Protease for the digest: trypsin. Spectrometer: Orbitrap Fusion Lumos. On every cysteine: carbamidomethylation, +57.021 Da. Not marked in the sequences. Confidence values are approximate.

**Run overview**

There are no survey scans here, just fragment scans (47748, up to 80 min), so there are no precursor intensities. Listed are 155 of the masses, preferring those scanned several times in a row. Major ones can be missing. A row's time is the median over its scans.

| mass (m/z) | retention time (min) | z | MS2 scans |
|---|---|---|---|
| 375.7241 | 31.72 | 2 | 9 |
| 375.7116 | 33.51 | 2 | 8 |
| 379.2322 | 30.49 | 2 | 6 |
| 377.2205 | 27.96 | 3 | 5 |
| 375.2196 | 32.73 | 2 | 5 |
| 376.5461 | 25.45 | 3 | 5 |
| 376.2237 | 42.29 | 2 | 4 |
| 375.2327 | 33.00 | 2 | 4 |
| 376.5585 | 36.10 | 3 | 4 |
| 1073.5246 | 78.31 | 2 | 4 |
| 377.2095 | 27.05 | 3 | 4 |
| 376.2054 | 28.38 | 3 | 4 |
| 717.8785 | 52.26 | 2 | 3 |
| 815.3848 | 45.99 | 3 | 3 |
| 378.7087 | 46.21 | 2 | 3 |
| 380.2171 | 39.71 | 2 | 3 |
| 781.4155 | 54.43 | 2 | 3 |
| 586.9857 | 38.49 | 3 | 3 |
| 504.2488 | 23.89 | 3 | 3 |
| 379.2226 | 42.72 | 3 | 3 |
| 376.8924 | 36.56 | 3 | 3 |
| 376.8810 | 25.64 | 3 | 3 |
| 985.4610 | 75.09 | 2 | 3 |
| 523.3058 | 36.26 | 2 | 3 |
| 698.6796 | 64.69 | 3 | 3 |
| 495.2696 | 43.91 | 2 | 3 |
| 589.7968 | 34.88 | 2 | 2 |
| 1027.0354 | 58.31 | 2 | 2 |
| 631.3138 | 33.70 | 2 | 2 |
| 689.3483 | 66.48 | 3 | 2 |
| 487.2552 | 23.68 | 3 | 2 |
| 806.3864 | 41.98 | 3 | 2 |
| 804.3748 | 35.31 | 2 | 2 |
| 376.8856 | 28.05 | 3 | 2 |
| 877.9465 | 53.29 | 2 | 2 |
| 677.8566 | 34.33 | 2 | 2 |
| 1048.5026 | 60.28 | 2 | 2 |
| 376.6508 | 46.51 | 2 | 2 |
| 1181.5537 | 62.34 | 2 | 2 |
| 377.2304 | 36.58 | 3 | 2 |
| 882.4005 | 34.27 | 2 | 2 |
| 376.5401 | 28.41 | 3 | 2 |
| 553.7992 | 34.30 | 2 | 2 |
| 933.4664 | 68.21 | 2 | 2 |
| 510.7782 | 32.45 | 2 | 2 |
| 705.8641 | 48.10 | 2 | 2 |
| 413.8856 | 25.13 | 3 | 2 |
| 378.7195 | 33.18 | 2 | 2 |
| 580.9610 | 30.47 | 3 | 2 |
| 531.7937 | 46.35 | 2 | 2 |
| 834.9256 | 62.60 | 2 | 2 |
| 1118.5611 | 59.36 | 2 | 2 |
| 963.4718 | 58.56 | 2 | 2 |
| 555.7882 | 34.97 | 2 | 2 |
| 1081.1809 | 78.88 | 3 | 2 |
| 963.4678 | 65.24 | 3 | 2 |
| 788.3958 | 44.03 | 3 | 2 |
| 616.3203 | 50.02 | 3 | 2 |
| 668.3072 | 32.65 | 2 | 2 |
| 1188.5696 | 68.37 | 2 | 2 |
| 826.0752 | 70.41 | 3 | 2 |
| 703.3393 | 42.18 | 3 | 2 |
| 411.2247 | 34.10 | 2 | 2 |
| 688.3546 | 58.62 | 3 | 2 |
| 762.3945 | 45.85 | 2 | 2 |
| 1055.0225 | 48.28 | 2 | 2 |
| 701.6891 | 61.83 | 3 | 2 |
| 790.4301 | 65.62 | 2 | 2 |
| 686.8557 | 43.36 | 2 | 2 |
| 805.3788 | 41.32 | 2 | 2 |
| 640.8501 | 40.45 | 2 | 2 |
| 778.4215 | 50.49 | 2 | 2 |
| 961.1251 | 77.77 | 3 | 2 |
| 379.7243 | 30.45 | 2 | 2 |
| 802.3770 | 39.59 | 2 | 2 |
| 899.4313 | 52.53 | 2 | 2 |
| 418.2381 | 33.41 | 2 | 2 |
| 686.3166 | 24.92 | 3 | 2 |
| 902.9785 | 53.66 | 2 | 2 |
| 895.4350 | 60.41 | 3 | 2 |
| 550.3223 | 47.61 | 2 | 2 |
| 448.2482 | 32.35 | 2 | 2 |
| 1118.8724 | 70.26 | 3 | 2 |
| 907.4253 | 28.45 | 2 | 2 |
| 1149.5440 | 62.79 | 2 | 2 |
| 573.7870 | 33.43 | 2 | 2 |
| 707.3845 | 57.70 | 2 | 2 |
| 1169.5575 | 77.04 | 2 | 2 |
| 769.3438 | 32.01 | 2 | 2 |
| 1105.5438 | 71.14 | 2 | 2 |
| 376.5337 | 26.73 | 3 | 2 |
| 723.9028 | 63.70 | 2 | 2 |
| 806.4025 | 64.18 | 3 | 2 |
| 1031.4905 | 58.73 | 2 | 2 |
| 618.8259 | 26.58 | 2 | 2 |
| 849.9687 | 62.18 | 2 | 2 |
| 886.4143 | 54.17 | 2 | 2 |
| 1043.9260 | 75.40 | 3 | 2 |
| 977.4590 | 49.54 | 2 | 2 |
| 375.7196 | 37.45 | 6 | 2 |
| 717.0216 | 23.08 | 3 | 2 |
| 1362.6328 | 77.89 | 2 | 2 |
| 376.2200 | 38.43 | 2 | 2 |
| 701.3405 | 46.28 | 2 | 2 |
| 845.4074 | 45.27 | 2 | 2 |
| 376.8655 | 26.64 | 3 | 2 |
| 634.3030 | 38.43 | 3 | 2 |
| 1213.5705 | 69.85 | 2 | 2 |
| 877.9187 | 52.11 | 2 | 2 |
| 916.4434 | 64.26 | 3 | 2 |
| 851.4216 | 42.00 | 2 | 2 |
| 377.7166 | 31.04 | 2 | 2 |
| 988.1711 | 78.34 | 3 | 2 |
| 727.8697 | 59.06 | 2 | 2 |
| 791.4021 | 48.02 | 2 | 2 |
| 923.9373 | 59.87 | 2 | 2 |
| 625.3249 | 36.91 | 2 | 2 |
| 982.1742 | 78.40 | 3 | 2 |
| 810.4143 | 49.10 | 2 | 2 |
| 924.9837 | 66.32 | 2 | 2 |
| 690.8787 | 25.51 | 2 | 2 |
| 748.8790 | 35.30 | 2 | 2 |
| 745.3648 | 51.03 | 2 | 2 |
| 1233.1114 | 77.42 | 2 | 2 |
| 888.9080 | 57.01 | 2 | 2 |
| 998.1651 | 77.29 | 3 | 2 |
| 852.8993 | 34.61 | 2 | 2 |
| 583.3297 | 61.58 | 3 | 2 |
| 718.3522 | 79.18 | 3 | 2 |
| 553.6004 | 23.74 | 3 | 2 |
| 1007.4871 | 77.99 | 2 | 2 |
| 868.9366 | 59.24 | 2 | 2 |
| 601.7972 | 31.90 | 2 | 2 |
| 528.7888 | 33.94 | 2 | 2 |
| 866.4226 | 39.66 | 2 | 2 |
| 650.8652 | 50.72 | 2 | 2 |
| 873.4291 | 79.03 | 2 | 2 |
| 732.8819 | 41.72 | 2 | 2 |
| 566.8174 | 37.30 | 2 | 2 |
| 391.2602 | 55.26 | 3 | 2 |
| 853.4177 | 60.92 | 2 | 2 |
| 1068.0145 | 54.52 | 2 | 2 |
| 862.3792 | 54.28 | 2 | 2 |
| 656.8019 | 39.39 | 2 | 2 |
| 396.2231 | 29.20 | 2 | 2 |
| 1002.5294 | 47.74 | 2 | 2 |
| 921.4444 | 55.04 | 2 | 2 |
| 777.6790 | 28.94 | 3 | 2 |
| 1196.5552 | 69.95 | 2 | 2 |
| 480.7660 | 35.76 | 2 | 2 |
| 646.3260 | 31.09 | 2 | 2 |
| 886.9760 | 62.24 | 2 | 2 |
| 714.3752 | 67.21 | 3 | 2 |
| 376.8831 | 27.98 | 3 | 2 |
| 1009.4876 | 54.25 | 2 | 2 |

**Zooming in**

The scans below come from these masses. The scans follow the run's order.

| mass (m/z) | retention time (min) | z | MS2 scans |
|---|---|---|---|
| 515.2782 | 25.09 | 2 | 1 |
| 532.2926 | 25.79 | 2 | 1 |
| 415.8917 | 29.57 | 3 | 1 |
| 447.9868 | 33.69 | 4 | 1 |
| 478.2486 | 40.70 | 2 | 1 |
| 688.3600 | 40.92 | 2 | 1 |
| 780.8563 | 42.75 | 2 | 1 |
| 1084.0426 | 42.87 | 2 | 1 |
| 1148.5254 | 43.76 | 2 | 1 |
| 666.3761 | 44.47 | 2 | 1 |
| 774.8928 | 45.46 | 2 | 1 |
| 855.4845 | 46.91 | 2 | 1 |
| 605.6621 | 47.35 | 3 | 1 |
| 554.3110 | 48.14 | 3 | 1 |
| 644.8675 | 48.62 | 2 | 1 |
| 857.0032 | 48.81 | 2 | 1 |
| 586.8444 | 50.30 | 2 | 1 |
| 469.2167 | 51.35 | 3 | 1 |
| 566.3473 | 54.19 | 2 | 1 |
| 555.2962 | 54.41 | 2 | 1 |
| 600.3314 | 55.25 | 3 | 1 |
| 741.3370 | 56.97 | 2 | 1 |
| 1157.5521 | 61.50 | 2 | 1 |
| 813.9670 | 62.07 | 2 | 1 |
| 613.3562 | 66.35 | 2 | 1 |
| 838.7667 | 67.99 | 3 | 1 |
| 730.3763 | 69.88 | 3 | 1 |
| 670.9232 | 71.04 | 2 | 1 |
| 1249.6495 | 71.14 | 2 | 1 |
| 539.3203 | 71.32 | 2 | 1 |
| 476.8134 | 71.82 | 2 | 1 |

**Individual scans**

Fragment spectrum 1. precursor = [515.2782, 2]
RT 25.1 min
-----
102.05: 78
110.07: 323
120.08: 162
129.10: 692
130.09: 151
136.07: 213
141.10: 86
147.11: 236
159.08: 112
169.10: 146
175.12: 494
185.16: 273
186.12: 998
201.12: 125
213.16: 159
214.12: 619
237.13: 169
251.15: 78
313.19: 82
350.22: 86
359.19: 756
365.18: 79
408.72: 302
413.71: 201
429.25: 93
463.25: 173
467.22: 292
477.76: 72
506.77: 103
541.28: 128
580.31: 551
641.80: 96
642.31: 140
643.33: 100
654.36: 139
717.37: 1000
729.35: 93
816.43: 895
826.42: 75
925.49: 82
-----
What it could be:
  NVVHLYER - almost certain
Fragment annotation: 717.37 y5; 186.12 a2; 816.43 y6; 359.19 y5^2; 214.12 b2; 580.31 y4; 175.12 y1; 110.07 imm(H); 408.72 y6^2; 467.22 y3; 136.07 imm(Y); 237.13 internal VH; 506.77 prec-17^2; 350.22 internal VHL; 313.19 b3; 102.05 imm(E); 251.15 internal HL

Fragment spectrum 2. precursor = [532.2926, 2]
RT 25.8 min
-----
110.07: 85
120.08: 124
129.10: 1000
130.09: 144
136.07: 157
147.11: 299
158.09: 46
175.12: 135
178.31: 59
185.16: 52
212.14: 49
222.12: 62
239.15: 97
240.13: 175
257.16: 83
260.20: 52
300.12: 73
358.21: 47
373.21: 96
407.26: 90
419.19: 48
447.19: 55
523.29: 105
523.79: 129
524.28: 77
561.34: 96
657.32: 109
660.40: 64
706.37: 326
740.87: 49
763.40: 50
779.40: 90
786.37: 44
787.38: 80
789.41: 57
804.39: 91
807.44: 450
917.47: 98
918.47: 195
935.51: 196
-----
What it could be:
  KQTPSDFLK - almost certain
Fragment annotation: 129.10 y1-18; 807.44 y7; 706.37 y6; 147.11 y1; 918.47 y8-17; 240.13 b2-17; 130.09 y1-17; 523.79 prec-17^2; 120.08 imm(F); 657.32 b6; 523.29 prec-18^2; 917.47 b8; 239.15 b2-18; 804.39 b7; 407.26 y3; 257.16 b2; 787.38 b7-17; 524.28 b5-18; 300.12 internal PSD; 789.41 y7-18; 447.19 internal PSDF; 260.20 y2; 358.21 b3; 786.37 b7-18

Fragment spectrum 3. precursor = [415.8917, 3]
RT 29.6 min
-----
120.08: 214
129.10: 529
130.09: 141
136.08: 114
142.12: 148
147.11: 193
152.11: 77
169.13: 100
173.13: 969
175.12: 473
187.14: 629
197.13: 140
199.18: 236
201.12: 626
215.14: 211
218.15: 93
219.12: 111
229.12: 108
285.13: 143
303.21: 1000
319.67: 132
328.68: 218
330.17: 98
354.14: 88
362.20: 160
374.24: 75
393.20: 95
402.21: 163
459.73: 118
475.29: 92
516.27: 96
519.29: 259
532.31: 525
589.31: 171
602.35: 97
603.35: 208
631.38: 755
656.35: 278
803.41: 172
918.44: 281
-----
What it could be:
  LTLDFHTN[Deamidated]KR - almost certain
Fragment annotation: 303.21 y2; 187.14 a2; 201.12 internal LD-28; 175.12 y1; 918.44 y7; 656.35 y5; 519.29 y4; 328.68 y5^2; 120.08 imm(F); 215.14 b2; 803.41 y6; 402.21 y6^2; 285.13 internal FH; 197.13 b2-18; 319.67 y5-18^2; 459.73 y7^2; 229.12 internal LD; 330.17 internal TLD; 516.27 y8^2; 393.20 y6-18^2; 354.14 internal HTN[Deamidated]

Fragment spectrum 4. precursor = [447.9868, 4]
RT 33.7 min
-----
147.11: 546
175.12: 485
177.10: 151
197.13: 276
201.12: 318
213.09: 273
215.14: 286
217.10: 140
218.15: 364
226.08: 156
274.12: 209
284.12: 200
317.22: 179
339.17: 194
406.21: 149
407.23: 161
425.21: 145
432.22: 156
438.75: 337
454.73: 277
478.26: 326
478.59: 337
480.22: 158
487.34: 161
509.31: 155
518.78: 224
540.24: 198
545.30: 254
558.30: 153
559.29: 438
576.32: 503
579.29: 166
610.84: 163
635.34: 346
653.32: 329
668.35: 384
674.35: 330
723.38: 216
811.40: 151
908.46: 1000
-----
What it could be:
  QDLPDALKPHEIQER - almost certain
Fragment annotation: 908.46 y7; 175.12 y1; 668.35 y11^2; 478.59 y12^3+i; 674.35 y5; 478.26 y12^3; 454.73 y7^2; 213.09 internal PD; 545.30 y4; 518.78 y8^2; 284.12 internal PDA; 339.17 b3-18; 610.84 y10^2; 226.08 b2-18; 432.22 y3; 811.40 y6; 406.21 y6^2

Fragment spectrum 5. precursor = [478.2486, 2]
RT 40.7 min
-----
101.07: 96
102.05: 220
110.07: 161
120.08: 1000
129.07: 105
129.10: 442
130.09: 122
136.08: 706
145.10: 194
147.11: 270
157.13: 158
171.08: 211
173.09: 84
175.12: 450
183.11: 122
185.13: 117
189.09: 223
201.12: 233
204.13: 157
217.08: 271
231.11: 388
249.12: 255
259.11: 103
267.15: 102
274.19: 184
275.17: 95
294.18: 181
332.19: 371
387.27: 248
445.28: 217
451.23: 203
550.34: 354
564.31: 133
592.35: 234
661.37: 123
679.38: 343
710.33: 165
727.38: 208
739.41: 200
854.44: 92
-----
What it could be:
  TDFFIGAGK - almost certain
Fragment annotation: 120.08 imm(F); 129.10 y1-18; 332.19 y4; 217.08 b2; 147.11 y1; 592.35 y6; 189.09 a2; 445.28 y5; 739.41 y7; 204.13 y2; 130.09 y1-17; 275.17 y3; 854.44 y8

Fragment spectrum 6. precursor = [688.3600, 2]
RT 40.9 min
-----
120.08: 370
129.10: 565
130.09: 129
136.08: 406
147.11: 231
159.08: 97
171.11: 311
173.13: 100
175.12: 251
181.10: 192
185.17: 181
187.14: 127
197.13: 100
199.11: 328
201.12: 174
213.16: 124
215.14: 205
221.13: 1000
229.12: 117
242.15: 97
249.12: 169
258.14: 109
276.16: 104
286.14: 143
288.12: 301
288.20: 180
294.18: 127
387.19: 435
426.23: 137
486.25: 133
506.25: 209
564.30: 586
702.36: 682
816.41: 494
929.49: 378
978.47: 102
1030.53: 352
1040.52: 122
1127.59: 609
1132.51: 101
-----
What it could be:
  TFPTLNPVTEEK - almost certain
Fragment annotation: 221.13 a2; 702.36 y6; 1127.59 y10; 564.30 y10^2; 129.10 y1-18; 816.41 y7; 387.19 y3-18; 929.49 y8; 120.08 imm(F); 1030.53 y9; 199.11 internal PT; 171.11 internal PT-28; 147.11 y1; 506.25 y4; 215.14 internal TL; 181.10 internal PT-18; 201.12 internal VT; 249.12 b2; 426.23 internal PTLN; 130.09 y1-17; 187.14 internal TL-28; 258.14 y2-18; 276.16 y2; 197.13 internal PV; 173.13 internal VT-28

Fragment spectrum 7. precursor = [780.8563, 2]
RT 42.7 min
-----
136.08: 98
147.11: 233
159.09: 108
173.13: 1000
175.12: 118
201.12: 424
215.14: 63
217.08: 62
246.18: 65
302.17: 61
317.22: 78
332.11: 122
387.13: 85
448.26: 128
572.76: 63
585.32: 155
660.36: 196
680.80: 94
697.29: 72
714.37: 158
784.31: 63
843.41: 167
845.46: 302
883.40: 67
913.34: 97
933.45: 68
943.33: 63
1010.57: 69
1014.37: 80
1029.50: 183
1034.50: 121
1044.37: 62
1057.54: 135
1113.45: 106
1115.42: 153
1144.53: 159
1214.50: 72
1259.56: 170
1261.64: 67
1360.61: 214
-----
What it could be:
  SLTN[Deamidated]DWEEHMAVK - almost certain
Fragment annotation: 173.13 a2; 201.12 b2; 147.11 y1; 1360.61 y11; 1029.50 y8; 1259.56 y10; 843.41 y7; 1144.53 y9; 714.37 y6; 585.32 y5; 448.26 y4; 332.11 internal TN[Deamidated]D; 159.09 imm(W); 1113.45 b9; 680.80 y11^2; 317.22 y3; 246.18 y2; 215.14 internal LT; 572.76 y9^2; 217.08 internal TN[Deamidated]; 302.17 b3

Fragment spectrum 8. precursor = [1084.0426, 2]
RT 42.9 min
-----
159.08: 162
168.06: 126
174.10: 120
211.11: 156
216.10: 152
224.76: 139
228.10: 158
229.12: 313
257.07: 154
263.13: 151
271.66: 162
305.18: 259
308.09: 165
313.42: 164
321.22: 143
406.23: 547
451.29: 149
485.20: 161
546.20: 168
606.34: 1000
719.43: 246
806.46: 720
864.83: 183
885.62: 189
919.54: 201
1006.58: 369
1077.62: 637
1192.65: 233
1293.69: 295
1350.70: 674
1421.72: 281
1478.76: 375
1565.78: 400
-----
What it could be:
  VETGSQSGAGTDASISISLTGTK - almost certain
Fragment annotation: 606.34 y6; 806.46 y8; 1350.70 y14; 1077.62 y11; 406.23 y4; 1565.78 y17; 1478.76 y16; 1006.58 y10; 229.12 b2; 1293.69 y13; 1421.72 y15; 305.18 y3; 719.43 y7; 1192.65 y12; 919.54 y9; 159.08 internal TG; 211.11 b2-18; 216.10 internal SQ

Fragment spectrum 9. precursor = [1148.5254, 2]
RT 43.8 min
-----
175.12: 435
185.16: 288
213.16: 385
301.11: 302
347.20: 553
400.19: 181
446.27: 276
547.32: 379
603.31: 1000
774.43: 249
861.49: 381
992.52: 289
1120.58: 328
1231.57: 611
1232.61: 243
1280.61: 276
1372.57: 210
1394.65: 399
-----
What it could be:
  LVEAEDNMNCQMSNITVTAR - almost certain
Fragment annotation: 347.20 y3; 175.12 y1; 1394.65 y12; 213.16 b2; 861.49 y8; 547.32 y5; 1120.58 y10; 992.52 y9; 185.16 a2; 446.27 y4; 1280.61 y11

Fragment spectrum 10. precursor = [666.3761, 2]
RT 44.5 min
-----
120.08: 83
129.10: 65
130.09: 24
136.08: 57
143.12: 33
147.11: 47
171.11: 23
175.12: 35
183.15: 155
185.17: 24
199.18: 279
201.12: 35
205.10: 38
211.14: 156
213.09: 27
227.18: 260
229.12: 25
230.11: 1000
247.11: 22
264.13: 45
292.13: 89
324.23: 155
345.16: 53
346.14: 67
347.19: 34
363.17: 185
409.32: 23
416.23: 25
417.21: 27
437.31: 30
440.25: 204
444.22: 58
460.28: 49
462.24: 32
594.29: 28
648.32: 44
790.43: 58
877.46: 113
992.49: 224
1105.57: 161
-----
What it could be:
  LLIDSGSSVLAEK - almost certain
Fragment annotation: 199.18 a2; 227.18 b2; 992.49 y10; 1105.57 y11; 877.46 y9; 129.10 y1-18; 790.43 y8; 460.28 y4; 147.11 y1; 347.19 y3; 130.09 y1-17

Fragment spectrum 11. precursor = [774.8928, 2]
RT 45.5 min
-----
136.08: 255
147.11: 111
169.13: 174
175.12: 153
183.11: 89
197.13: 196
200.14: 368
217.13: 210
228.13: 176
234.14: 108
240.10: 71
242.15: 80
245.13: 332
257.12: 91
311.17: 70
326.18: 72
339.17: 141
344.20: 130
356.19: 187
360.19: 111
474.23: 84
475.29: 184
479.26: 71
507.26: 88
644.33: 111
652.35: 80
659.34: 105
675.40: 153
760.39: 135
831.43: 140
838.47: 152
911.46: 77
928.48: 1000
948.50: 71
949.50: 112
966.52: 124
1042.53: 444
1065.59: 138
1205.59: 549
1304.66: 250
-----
What it could be:
  FPVYNPATGQEIGR - almost certain
Fragment annotation: 928.48 y9; 1205.59 y11; 1042.53 y10; 245.13 b2; 136.08 imm(Y); 1304.66 y12; 217.13 a2; 197.13 internal PV; 169.13 internal PV-28; 175.12 y1; 831.43 y8; 760.39 y7; 344.20 b3; 360.19 internal PVY; 659.34 y6; 507.26 b4; 474.23 internal PVYN; 911.46 y9-17; 326.18 b3-18; 479.26 a4

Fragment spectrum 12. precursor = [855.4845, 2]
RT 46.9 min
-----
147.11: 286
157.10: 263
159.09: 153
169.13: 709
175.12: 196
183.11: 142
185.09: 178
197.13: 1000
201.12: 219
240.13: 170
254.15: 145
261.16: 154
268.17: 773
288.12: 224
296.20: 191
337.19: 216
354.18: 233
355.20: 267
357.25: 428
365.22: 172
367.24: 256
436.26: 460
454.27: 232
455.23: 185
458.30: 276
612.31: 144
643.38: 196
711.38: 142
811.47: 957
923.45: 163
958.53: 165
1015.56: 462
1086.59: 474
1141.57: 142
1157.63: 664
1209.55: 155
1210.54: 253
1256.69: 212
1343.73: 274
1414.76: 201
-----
What it could be:
  VPVASVAAGFPAGQTPLK - almost certain
Fragment annotation: 197.13 b2; 811.47 y8; 268.17 internal PVA; 169.13 a2; 1157.63 y12; 1086.59 y11; 1015.56 y10; 436.26 b5-18; 357.25 y3; 147.11 y1; 458.30 y4; 1343.73 y14; 355.20 internal PVAS; 367.24 b4; 354.18 internal PAGQ; 454.27 b5; 1256.69 y13; 1414.76 y15; 643.38 y6; 296.20 b3; 455.23 internal PAGQT; 958.53 y9

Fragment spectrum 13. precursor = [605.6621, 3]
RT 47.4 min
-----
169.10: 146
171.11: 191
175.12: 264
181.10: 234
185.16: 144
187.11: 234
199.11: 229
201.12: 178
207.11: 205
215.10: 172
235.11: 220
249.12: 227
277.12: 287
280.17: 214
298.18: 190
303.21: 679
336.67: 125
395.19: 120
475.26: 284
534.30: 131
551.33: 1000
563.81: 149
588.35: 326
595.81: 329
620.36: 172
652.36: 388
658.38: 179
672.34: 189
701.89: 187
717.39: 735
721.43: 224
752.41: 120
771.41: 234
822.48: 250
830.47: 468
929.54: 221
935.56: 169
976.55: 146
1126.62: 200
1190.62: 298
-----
What it could be:
  IDPSVIGGM[Oxidation]VVE[Methyl]IGDKR - less likely
Fragment annotation: 303.21 y2; 830.47 y7; 652.36 y12^2; 595.81 y11^2; 588.35 y5; 1190.62 y11; 475.26 y4; 175.12 y1; 929.54 y8; 1126.62 y11-64; 298.18 a3; 701.89 y13^2; 201.12 a2; 620.36 y12-64^2; 563.81 y11-64^2; 395.19 b4-18

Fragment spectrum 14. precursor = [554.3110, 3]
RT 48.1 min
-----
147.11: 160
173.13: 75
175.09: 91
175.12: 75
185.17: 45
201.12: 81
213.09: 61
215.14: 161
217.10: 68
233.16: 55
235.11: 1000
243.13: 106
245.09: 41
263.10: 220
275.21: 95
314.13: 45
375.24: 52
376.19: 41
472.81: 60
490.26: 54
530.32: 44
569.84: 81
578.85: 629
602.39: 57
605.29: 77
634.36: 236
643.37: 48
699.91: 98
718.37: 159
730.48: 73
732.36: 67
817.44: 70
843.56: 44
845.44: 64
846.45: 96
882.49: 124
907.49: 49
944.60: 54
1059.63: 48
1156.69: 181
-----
What it could be:
  DFLEPDTIKDLVKK - almost certain
Fragment annotation: 235.11 a2; 578.85 y10^2; 634.36 y11-18^2; 263.10 b2; 1156.69 y10; 215.14 internal TI; 147.11 y1; 243.13 internal LE; 699.91 y12^2; 275.21 y2; 569.84 y10-18^2; 730.48 y6; 213.09 internal PD; 472.81 y8^2; 602.39 y5; 944.60 y8; 1059.63 y9; 643.37 y11^2; 314.13 internal PDT; 530.32 y9^2; 843.56 y7; 245.09 b2-18; 376.19 b3

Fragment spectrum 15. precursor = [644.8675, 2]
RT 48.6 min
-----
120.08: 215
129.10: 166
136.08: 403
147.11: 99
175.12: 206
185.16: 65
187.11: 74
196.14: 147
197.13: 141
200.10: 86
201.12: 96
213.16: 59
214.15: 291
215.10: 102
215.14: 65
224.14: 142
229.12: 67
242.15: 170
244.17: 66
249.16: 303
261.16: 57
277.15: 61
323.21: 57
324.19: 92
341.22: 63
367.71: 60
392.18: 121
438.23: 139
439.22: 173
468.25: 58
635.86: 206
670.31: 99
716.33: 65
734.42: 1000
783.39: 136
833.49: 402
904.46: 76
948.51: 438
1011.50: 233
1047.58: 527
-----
What it could be:
  QLVN[Deamidated]VPSYIVR - almost certain
Fragment annotation: 734.42 y6; 1047.58 y9; 948.51 y8; 136.08 imm(Y); 833.49 y7; 249.16 internal YI-28; 214.15 a2; 635.86 prec-18^2; 175.12 y1; 439.22 b4-17; 242.15 b2; 224.14 b2-18; 197.13 internal VP; 438.23 b4-18; 215.10 internal VN[Deamidated]; 324.19 b3-17; 187.11 internal VN[Deamidated]-28; 185.16 internal LV-28; 341.22 b3; 277.15 internal YI; 367.71 y6^2; 213.16 internal LV; 323.21 b3-18

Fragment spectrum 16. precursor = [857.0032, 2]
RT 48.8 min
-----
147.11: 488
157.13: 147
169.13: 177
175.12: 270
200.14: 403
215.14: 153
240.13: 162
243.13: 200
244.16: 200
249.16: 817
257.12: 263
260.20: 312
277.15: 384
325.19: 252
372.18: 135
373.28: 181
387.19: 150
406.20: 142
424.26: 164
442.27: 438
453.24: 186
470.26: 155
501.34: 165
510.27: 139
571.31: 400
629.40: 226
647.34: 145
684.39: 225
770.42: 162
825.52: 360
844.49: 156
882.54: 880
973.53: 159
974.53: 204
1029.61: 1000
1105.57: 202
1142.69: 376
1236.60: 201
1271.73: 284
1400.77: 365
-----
What it could be:
  IAKEEIFGPVQQIIK - more likely than not
  IAKEEIFGPVQQLIK - less likely
Leucine and isoleucine cannot be told apart here.
Fragment annotation (first sequence): 1029.61 y9; 882.54 y8; 147.11 y1; 442.27 b4; 200.14 internal AK; 571.31 b5; 1142.69 y10; 1400.77 y12; 825.52 y7; 260.20 y2; 1271.73 y11; 257.12 internal QQ; 325.19 internal PVQ; 629.40 y5; 684.39 b6; 243.13 internal EI; 453.24 internal PVQQ; 373.28 y3; 501.34 y4; 424.26 b4-18; 215.14 internal EI-28; 387.19 internal KEE; 157.13 a2; 372.18 internal EEI

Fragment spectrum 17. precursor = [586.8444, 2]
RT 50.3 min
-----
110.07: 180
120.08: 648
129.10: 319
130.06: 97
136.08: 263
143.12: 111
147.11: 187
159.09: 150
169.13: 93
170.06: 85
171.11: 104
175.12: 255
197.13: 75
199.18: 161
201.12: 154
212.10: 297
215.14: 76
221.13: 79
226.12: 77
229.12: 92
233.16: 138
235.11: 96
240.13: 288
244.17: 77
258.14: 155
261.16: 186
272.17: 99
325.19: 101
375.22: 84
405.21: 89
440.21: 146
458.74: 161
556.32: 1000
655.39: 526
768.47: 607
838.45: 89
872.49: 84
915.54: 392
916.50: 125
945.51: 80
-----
What it could be:
  GSLFLVPNGIR - almost certain
Fragment annotation: 556.32 y5; 120.08 imm(F); 768.47 y7; 655.39 y6; 915.54 y8; 212.10 internal PN; 240.13 b3-18; 175.12 y1; 261.16 internal LF; 258.14 b3; 201.12 internal SL; 233.16 internal LF-28; 143.12 internal GI-28; 171.11 internal GI; 169.13 internal VP-28; 405.21 b4; 197.13 internal VP

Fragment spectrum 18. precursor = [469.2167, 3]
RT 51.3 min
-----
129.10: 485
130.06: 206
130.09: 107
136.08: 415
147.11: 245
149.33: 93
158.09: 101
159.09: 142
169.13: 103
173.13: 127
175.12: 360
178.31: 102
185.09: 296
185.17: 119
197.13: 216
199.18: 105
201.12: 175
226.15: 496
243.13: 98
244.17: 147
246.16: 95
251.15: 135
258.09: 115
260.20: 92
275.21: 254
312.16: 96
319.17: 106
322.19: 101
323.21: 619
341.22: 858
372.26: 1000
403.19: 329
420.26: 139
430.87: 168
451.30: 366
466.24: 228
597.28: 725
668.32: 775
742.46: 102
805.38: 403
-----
What it could be:
  DPGSMLHAMFSGR - almost certain
Fragment annotation: 668.32 y6; 597.28 y5; 805.38 y7; 175.12 y1; 403.19 y7^2; 185.09 a2; 466.24 y4; 430.87 y12^3; 319.17 y3; 322.19 internal LHA; 158.09 y1-17

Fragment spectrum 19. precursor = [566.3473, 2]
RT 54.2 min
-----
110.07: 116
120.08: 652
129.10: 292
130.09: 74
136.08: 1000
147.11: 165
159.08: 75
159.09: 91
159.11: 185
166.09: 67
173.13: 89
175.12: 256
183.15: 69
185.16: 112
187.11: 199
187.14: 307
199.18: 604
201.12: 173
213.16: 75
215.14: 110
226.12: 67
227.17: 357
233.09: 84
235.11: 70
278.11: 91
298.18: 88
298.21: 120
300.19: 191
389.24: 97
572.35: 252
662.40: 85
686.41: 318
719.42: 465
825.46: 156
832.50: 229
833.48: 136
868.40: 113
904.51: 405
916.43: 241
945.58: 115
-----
What it could be:
  LLAFPSIIEK via the M+1 peak - almost certain
Fragment annotation: 120.08 imm(F); 199.18 a2; 904.51 y8; 227.17 b2; 686.41 y6; 129.10 y1-18; 147.11 y1; 833.48 y7; 298.21 b3; 389.24 y3; 298.18 internal PSI; 130.09 y1-17

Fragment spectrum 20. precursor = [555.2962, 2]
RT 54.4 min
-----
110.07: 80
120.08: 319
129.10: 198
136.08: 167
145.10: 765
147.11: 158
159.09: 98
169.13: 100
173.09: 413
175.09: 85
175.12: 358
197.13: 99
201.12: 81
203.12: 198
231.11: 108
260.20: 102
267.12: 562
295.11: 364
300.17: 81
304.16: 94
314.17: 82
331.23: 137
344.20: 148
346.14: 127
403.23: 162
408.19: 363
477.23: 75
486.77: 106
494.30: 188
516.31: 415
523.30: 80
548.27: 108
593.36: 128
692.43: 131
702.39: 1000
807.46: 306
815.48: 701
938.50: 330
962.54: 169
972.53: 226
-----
What it could be: no confident match

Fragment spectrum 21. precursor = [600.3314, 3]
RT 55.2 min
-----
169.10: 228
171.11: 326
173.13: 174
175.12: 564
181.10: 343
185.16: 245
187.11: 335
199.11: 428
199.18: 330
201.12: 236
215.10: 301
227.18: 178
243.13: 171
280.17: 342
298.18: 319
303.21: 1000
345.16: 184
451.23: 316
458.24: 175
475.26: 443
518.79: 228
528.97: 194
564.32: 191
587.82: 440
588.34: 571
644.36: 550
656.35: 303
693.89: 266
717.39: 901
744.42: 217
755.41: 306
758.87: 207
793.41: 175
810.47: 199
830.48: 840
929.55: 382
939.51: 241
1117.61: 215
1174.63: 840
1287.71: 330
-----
What it could be:
  IDPSVIGGMVVE[Methyl]IGDKR - less likely
Fragment annotation: 303.21 y2; 830.48 y7; 1174.63 y11; 588.34 y5; 175.12 y1; 644.36 y12^2; 475.26 y4; 587.82 y11^2; 929.55 y8; 187.11 internal SV; 1287.71 y12; 171.11 internal IG; 298.18 a3; 693.89 y13^2; 201.12 a2; 169.10 internal SV-18; 1117.61 y10; 345.16 internal GGMV; 243.13 internal VE[Methyl]

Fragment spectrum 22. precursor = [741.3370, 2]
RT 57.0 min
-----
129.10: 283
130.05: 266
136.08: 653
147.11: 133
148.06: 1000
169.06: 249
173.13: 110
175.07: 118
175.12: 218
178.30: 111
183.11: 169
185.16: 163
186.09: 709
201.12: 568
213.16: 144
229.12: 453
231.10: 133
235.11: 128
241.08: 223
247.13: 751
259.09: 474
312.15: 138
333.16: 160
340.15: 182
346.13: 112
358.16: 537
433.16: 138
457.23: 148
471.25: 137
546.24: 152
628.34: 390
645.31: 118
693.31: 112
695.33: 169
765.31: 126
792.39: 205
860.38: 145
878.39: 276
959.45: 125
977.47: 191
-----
What it could be:
  GQFSTDELVEEVE - almost certain
Fragment annotation: 148.06 y1; 247.13 y2; 186.09 b2; 358.16 y3-18; 259.09 internal EE; 229.12 y2-18; 878.39 b8; 130.05 y1-18; 169.06 b2-17; 241.08 internal EE-18; 977.47 b9; 185.16 internal LV-28; 333.16 b3; 457.23 internal DELV; 860.38 b8-18; 213.16 internal LV; 471.25 internal ELVE; 231.10 internal EE-28; 235.11 internal FS; 765.31 b7; 959.45 b9-18; 346.13 internal TDE

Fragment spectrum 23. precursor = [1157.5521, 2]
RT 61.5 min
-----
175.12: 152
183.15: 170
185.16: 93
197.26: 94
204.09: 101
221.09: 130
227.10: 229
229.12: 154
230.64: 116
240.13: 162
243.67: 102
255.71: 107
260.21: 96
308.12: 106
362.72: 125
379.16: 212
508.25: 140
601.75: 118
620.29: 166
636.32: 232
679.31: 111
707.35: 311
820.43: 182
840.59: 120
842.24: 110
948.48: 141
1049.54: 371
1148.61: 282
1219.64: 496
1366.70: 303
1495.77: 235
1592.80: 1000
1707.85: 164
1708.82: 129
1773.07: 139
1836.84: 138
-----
What it could be:
  ASYGVEDPEFAVTQLAQTTMR - almost certain
Fragment annotation: 1592.80 y14; 1219.64 y11; 1049.54 y9; 707.35 y6; 1366.70 y12; 1148.61 y10; 1495.77 y13; 636.32 y5; 227.10 internal PE; 379.16 b4; 820.43 y7; 1707.85 y15; 229.12 internal VE; 175.12 y1; 948.48 y8; 508.25 y4; 221.09 internal YG

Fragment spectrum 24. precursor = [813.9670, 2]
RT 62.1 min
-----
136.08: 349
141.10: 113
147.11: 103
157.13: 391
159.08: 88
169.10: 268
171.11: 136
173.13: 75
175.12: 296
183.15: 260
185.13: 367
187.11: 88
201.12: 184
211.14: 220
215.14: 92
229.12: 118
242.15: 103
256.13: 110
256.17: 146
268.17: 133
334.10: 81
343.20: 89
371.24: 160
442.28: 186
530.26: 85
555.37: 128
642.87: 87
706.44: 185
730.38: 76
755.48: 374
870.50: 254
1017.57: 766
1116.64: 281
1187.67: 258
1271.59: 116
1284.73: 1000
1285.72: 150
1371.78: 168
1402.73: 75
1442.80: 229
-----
What it could be:
  AIASPAVFN[Deamidated]SLLAPVR - almost certain
Fragment annotation: 1284.73 y12; 1017.57 y9; 157.13 a2; 755.48 y7; 185.13 b2; 175.12 y1; 1116.64 y10; 169.10 internal PA; 1187.67 y11; 870.50 y8; 1442.80 y14; 442.28 y4; 201.12 internal SL; 371.24 y3; 256.17 b3; 171.11 internal AV; 268.17 internal PAV; 555.37 y5; 141.10 internal PA-28; 256.13 internal ASP; 343.20 b4; 159.08 internal AS; 642.87 y12^2; 530.26 internal PAVFN[Deamidated]; 173.13 internal SL-28

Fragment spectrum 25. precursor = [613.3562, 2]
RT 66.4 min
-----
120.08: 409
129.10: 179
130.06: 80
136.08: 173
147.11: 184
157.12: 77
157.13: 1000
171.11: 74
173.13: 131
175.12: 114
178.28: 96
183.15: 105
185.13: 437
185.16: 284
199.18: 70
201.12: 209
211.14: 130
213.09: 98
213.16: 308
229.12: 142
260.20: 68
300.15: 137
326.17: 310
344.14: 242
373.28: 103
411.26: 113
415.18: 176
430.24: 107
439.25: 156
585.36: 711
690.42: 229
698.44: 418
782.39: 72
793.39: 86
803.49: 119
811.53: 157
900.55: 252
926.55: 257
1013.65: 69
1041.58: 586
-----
What it could be:
  ALDDILPDLLK - almost certain
Fragment annotation: 157.13 a2; 585.36 y5; 1041.58 y9; 185.13 b2; 698.44 y6; 326.17 internal LPD; 926.55 y8; 344.14 internal LDD; 201.12 internal LD-28; 147.11 y1; 129.10 y1-18; 415.18 b4; 811.53 y7; 439.25 internal DILP; 229.12 internal LD; 300.15 b3; 211.14 internal LP; 183.15 internal LP-28; 373.28 y3; 213.09 internal PD; 260.20 y2

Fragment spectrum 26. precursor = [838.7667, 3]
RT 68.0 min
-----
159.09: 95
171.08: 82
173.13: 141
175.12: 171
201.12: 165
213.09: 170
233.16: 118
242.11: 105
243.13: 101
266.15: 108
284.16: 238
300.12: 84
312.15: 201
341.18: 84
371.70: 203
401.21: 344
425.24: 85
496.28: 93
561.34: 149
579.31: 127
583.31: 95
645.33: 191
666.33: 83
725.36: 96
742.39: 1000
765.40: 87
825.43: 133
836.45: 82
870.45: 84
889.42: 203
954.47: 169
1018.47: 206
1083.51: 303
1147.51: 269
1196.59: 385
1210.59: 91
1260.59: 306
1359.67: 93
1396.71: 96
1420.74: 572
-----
What it could be:
  LSTVASPDVLATVLEEM[Oxidation]PPFPER - almost certain
Fragment annotation: 742.39 y6; 1196.59 y10-64; 401.21 y3; 1260.59 y10; 1083.51 y9-64; 1147.51 y9; 284.16 b3-18; 1018.47 y8; 371.70 y6^2; 889.42 y7; 312.15 internal PDV; 645.33 y5; 175.12 y1; 213.09 internal PD; 954.47 y8-64; 201.12 b2; 173.13 a2; 825.43 y7-64; 243.13 internal LE; 725.36 y6-17; 1396.71 y12-64; 1359.67 y11; 496.28 internal PDVLA; 425.24 internal PDVL; 870.45 b9; 300.12 internal SPD

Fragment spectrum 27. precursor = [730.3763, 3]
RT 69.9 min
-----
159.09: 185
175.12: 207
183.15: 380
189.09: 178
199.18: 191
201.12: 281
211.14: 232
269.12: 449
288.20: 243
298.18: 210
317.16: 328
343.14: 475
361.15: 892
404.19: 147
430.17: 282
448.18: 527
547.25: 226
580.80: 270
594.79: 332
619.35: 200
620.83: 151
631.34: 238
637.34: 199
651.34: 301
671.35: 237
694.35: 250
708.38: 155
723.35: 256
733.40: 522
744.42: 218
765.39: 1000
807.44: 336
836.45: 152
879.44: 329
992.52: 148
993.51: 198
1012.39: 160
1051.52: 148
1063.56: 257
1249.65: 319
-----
What it could be:
  QIVSEM[Oxidation]LRYLETADYAIR via the M+2 peak - less likely
  GPALRYGSRDDLVAGPGFGGAR - less likely
The evidence is split between these peptides.
Fragment annotation (first sequence): 733.40 y12-18^2; 1249.65 b10; 288.20 y2; 175.12 y1; 637.34 y5; 708.38 y6; 1051.52 y9

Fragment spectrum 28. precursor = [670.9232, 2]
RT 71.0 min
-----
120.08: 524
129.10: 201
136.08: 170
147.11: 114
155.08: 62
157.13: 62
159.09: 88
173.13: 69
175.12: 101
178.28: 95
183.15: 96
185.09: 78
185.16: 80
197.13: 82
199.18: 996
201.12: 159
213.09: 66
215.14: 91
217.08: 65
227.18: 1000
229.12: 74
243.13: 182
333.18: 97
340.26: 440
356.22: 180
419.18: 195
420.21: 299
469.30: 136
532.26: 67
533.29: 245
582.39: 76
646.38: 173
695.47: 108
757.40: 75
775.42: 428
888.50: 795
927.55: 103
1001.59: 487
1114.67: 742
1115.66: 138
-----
What it could be:
  LILLLEILSGEK - almost certain
Fragment annotation: 227.18 b2; 199.18 a2; 888.50 y8; 1114.67 y10; 1001.59 y9; 340.26 b3; 775.42 y7; 420.21 y4; 533.29 y5; 129.10 y1-18; 243.13 internal LE; 356.22 internal LLE; 646.38 y6; 201.12 internal LS; 469.30 internal LLLE; 147.11 y1; 695.47 b6; 333.18 y3; 215.14 internal LE-28; 757.40 y7-18; 173.13 internal LS-28

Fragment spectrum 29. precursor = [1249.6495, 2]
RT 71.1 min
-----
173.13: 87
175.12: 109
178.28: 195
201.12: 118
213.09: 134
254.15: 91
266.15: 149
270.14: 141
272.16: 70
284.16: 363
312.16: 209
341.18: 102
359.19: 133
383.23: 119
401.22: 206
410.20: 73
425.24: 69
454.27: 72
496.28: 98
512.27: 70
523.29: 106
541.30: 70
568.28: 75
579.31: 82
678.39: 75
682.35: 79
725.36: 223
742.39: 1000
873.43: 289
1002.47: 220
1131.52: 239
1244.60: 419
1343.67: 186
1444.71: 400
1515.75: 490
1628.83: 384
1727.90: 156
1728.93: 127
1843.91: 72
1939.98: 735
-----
Against scan 26, the neutral mass is about 15.99 Da lighter. The peaks in common include that scan's b2, y1, y3 and y6. Shifted by that mass: scan 26's y7 to 873.43, y8 to 1002.47, y9 to 1131.52, y10 to 1244.60, y11 to 1343.67.
What it could be:
  LSTVASPDVLATVLEEMPPFPER - almost certain
Fragment annotation: 742.39 y6; 1939.98 y17; 1515.75 y13; 1244.60 y10; 1444.71 y12; 1628.83 y14; 284.16 b3-18; 873.43 y7; 1131.52 y9; 725.36 y6-17; 1002.47 y8; 312.16 internal PDV; 401.22 y3; 1343.67 y11; 1727.90 y15; 213.09 internal PD; 359.19 internal STVA; 383.23 b4-18; 201.12 b2; 175.12 y1; 496.28 internal PDVLA; 254.15 internal TVA-18; 173.13 a2; 568.28 internal PPFPE; 454.27 b5-18; 272.16 internal TVA; 541.30 b6-18; 425.24 internal PDVL

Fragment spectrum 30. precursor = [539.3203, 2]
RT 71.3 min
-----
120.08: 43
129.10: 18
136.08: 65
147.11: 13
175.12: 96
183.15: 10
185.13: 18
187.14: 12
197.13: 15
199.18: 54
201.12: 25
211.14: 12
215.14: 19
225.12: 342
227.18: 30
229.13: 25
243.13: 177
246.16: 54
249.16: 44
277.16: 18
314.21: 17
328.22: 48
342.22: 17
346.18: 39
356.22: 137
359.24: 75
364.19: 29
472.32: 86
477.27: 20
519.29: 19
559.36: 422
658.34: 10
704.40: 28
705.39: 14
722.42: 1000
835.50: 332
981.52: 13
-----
What it could be:
  [Acetyl]-SIIYSLIAR - almost certain
Fragment annotation: 722.42 y6; 559.36 y5; 225.12 b2-18; 835.50 y7; 243.13 b2; 356.22 b3; 175.12 y1; 472.32 y4; 359.24 y3; 136.08 imm(Y); 199.18 internal II-28; 246.16 y2; 328.22 a3; 249.16 internal IY-28; 227.18 internal II; 704.40 y6-18; 201.12 internal SL; 229.13 y2-17; 477.27 internal IIYS; 519.29 b4; 215.14 a2; 277.16 internal IY; 185.13 internal IA; 342.22 y3-17; 314.21 internal SLI; 705.39 y6-17

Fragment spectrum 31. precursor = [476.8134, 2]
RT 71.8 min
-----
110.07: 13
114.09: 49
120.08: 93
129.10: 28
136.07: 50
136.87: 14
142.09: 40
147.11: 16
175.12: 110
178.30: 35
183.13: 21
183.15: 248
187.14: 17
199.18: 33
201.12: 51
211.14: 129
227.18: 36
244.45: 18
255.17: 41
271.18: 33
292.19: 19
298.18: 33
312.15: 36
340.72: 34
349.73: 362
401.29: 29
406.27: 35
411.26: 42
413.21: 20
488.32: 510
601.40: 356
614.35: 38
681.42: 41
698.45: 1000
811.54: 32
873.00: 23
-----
What it could be:
  [Acetyl]-VLPLSLLR - almost certain
Fragment annotation: 698.45 y6; 488.32 y4; 349.73 y6^2; 601.40 y5; 183.15 internal LP-28; 211.14 internal LP; 175.12 y1; 201.12 internal LS; 114.09 a1; 411.26 internal LPLS; 681.42 y6-17; 255.17 b2; 142.09 b1; 227.18 a2; 406.27 y7^2; 340.72 y6-18^2; 298.18 internal PLS; 271.18 y2-17; 811.54 y7; 401.29 y3

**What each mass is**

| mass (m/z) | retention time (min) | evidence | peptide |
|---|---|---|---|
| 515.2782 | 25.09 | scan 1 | NVVHLYER |
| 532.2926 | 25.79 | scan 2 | KQTPSDFLK |
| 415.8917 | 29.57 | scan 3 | LTLDFHTN[Deamidated]KR |
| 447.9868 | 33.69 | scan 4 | QDLPDALKPHEIQER |
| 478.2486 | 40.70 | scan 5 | TDFFIGAGK |
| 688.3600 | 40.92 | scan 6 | TFPTLNPVTEEK |
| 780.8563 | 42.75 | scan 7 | SLTN[Deamidated]DWEEHMAVK |
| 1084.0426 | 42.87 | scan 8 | VETGSQSGAGTDASISISLTGTK |
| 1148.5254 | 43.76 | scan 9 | LVEAEDNMNCQMSNITVTAR |
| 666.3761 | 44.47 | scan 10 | LLIDSGSSVLAEK |
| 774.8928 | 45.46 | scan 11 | FPVYNPATGQEIGR |
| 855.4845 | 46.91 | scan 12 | VPVASVAAGFPAGQTPLK |
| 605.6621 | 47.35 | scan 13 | IDPSVIGGM[Oxidation]VVE[Methyl]IGDKR (only a guess) |
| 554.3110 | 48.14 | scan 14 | DFLEPDTIKDLVKK |
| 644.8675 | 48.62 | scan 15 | QLVN[Deamidated]VPSYIVR |
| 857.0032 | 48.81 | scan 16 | IAKEEIFGPVQQIIK (I or L uncertain) |
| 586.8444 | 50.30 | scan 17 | GSLFLVPNGIR |
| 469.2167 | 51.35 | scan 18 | DPGSMLHAMFSGR |
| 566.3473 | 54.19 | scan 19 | LLAFPSIIEK via the M+1 peak |
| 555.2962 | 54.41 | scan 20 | unknown |
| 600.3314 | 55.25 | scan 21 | IDPSVIGGMVVE[Methyl]IGDKR (only a guess) |
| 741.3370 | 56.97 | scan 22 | GQFSTDELVEEVE |
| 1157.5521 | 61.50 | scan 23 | ASYGVEDPEFAVTQLAQTTMR |
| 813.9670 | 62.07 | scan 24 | AIASPAVFN[Deamidated]SLLAPVR |
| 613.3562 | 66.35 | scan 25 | ALDDILPDLLK |
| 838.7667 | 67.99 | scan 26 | LSTVASPDVLATVLEEM[Oxidation]PPFPER |
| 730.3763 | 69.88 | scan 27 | QIVSEM[Oxidation]LRYLETADYAIR via the M+2 peak (only a guess) |
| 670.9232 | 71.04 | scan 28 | LILLLEILSGEK |
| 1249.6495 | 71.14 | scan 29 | LSTVASPDVLATVLEEMPPFPER |
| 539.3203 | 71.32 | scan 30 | [Acetyl]-SIIYSLIAR |
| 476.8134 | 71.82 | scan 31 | [Acetyl]-VLPLSLLR |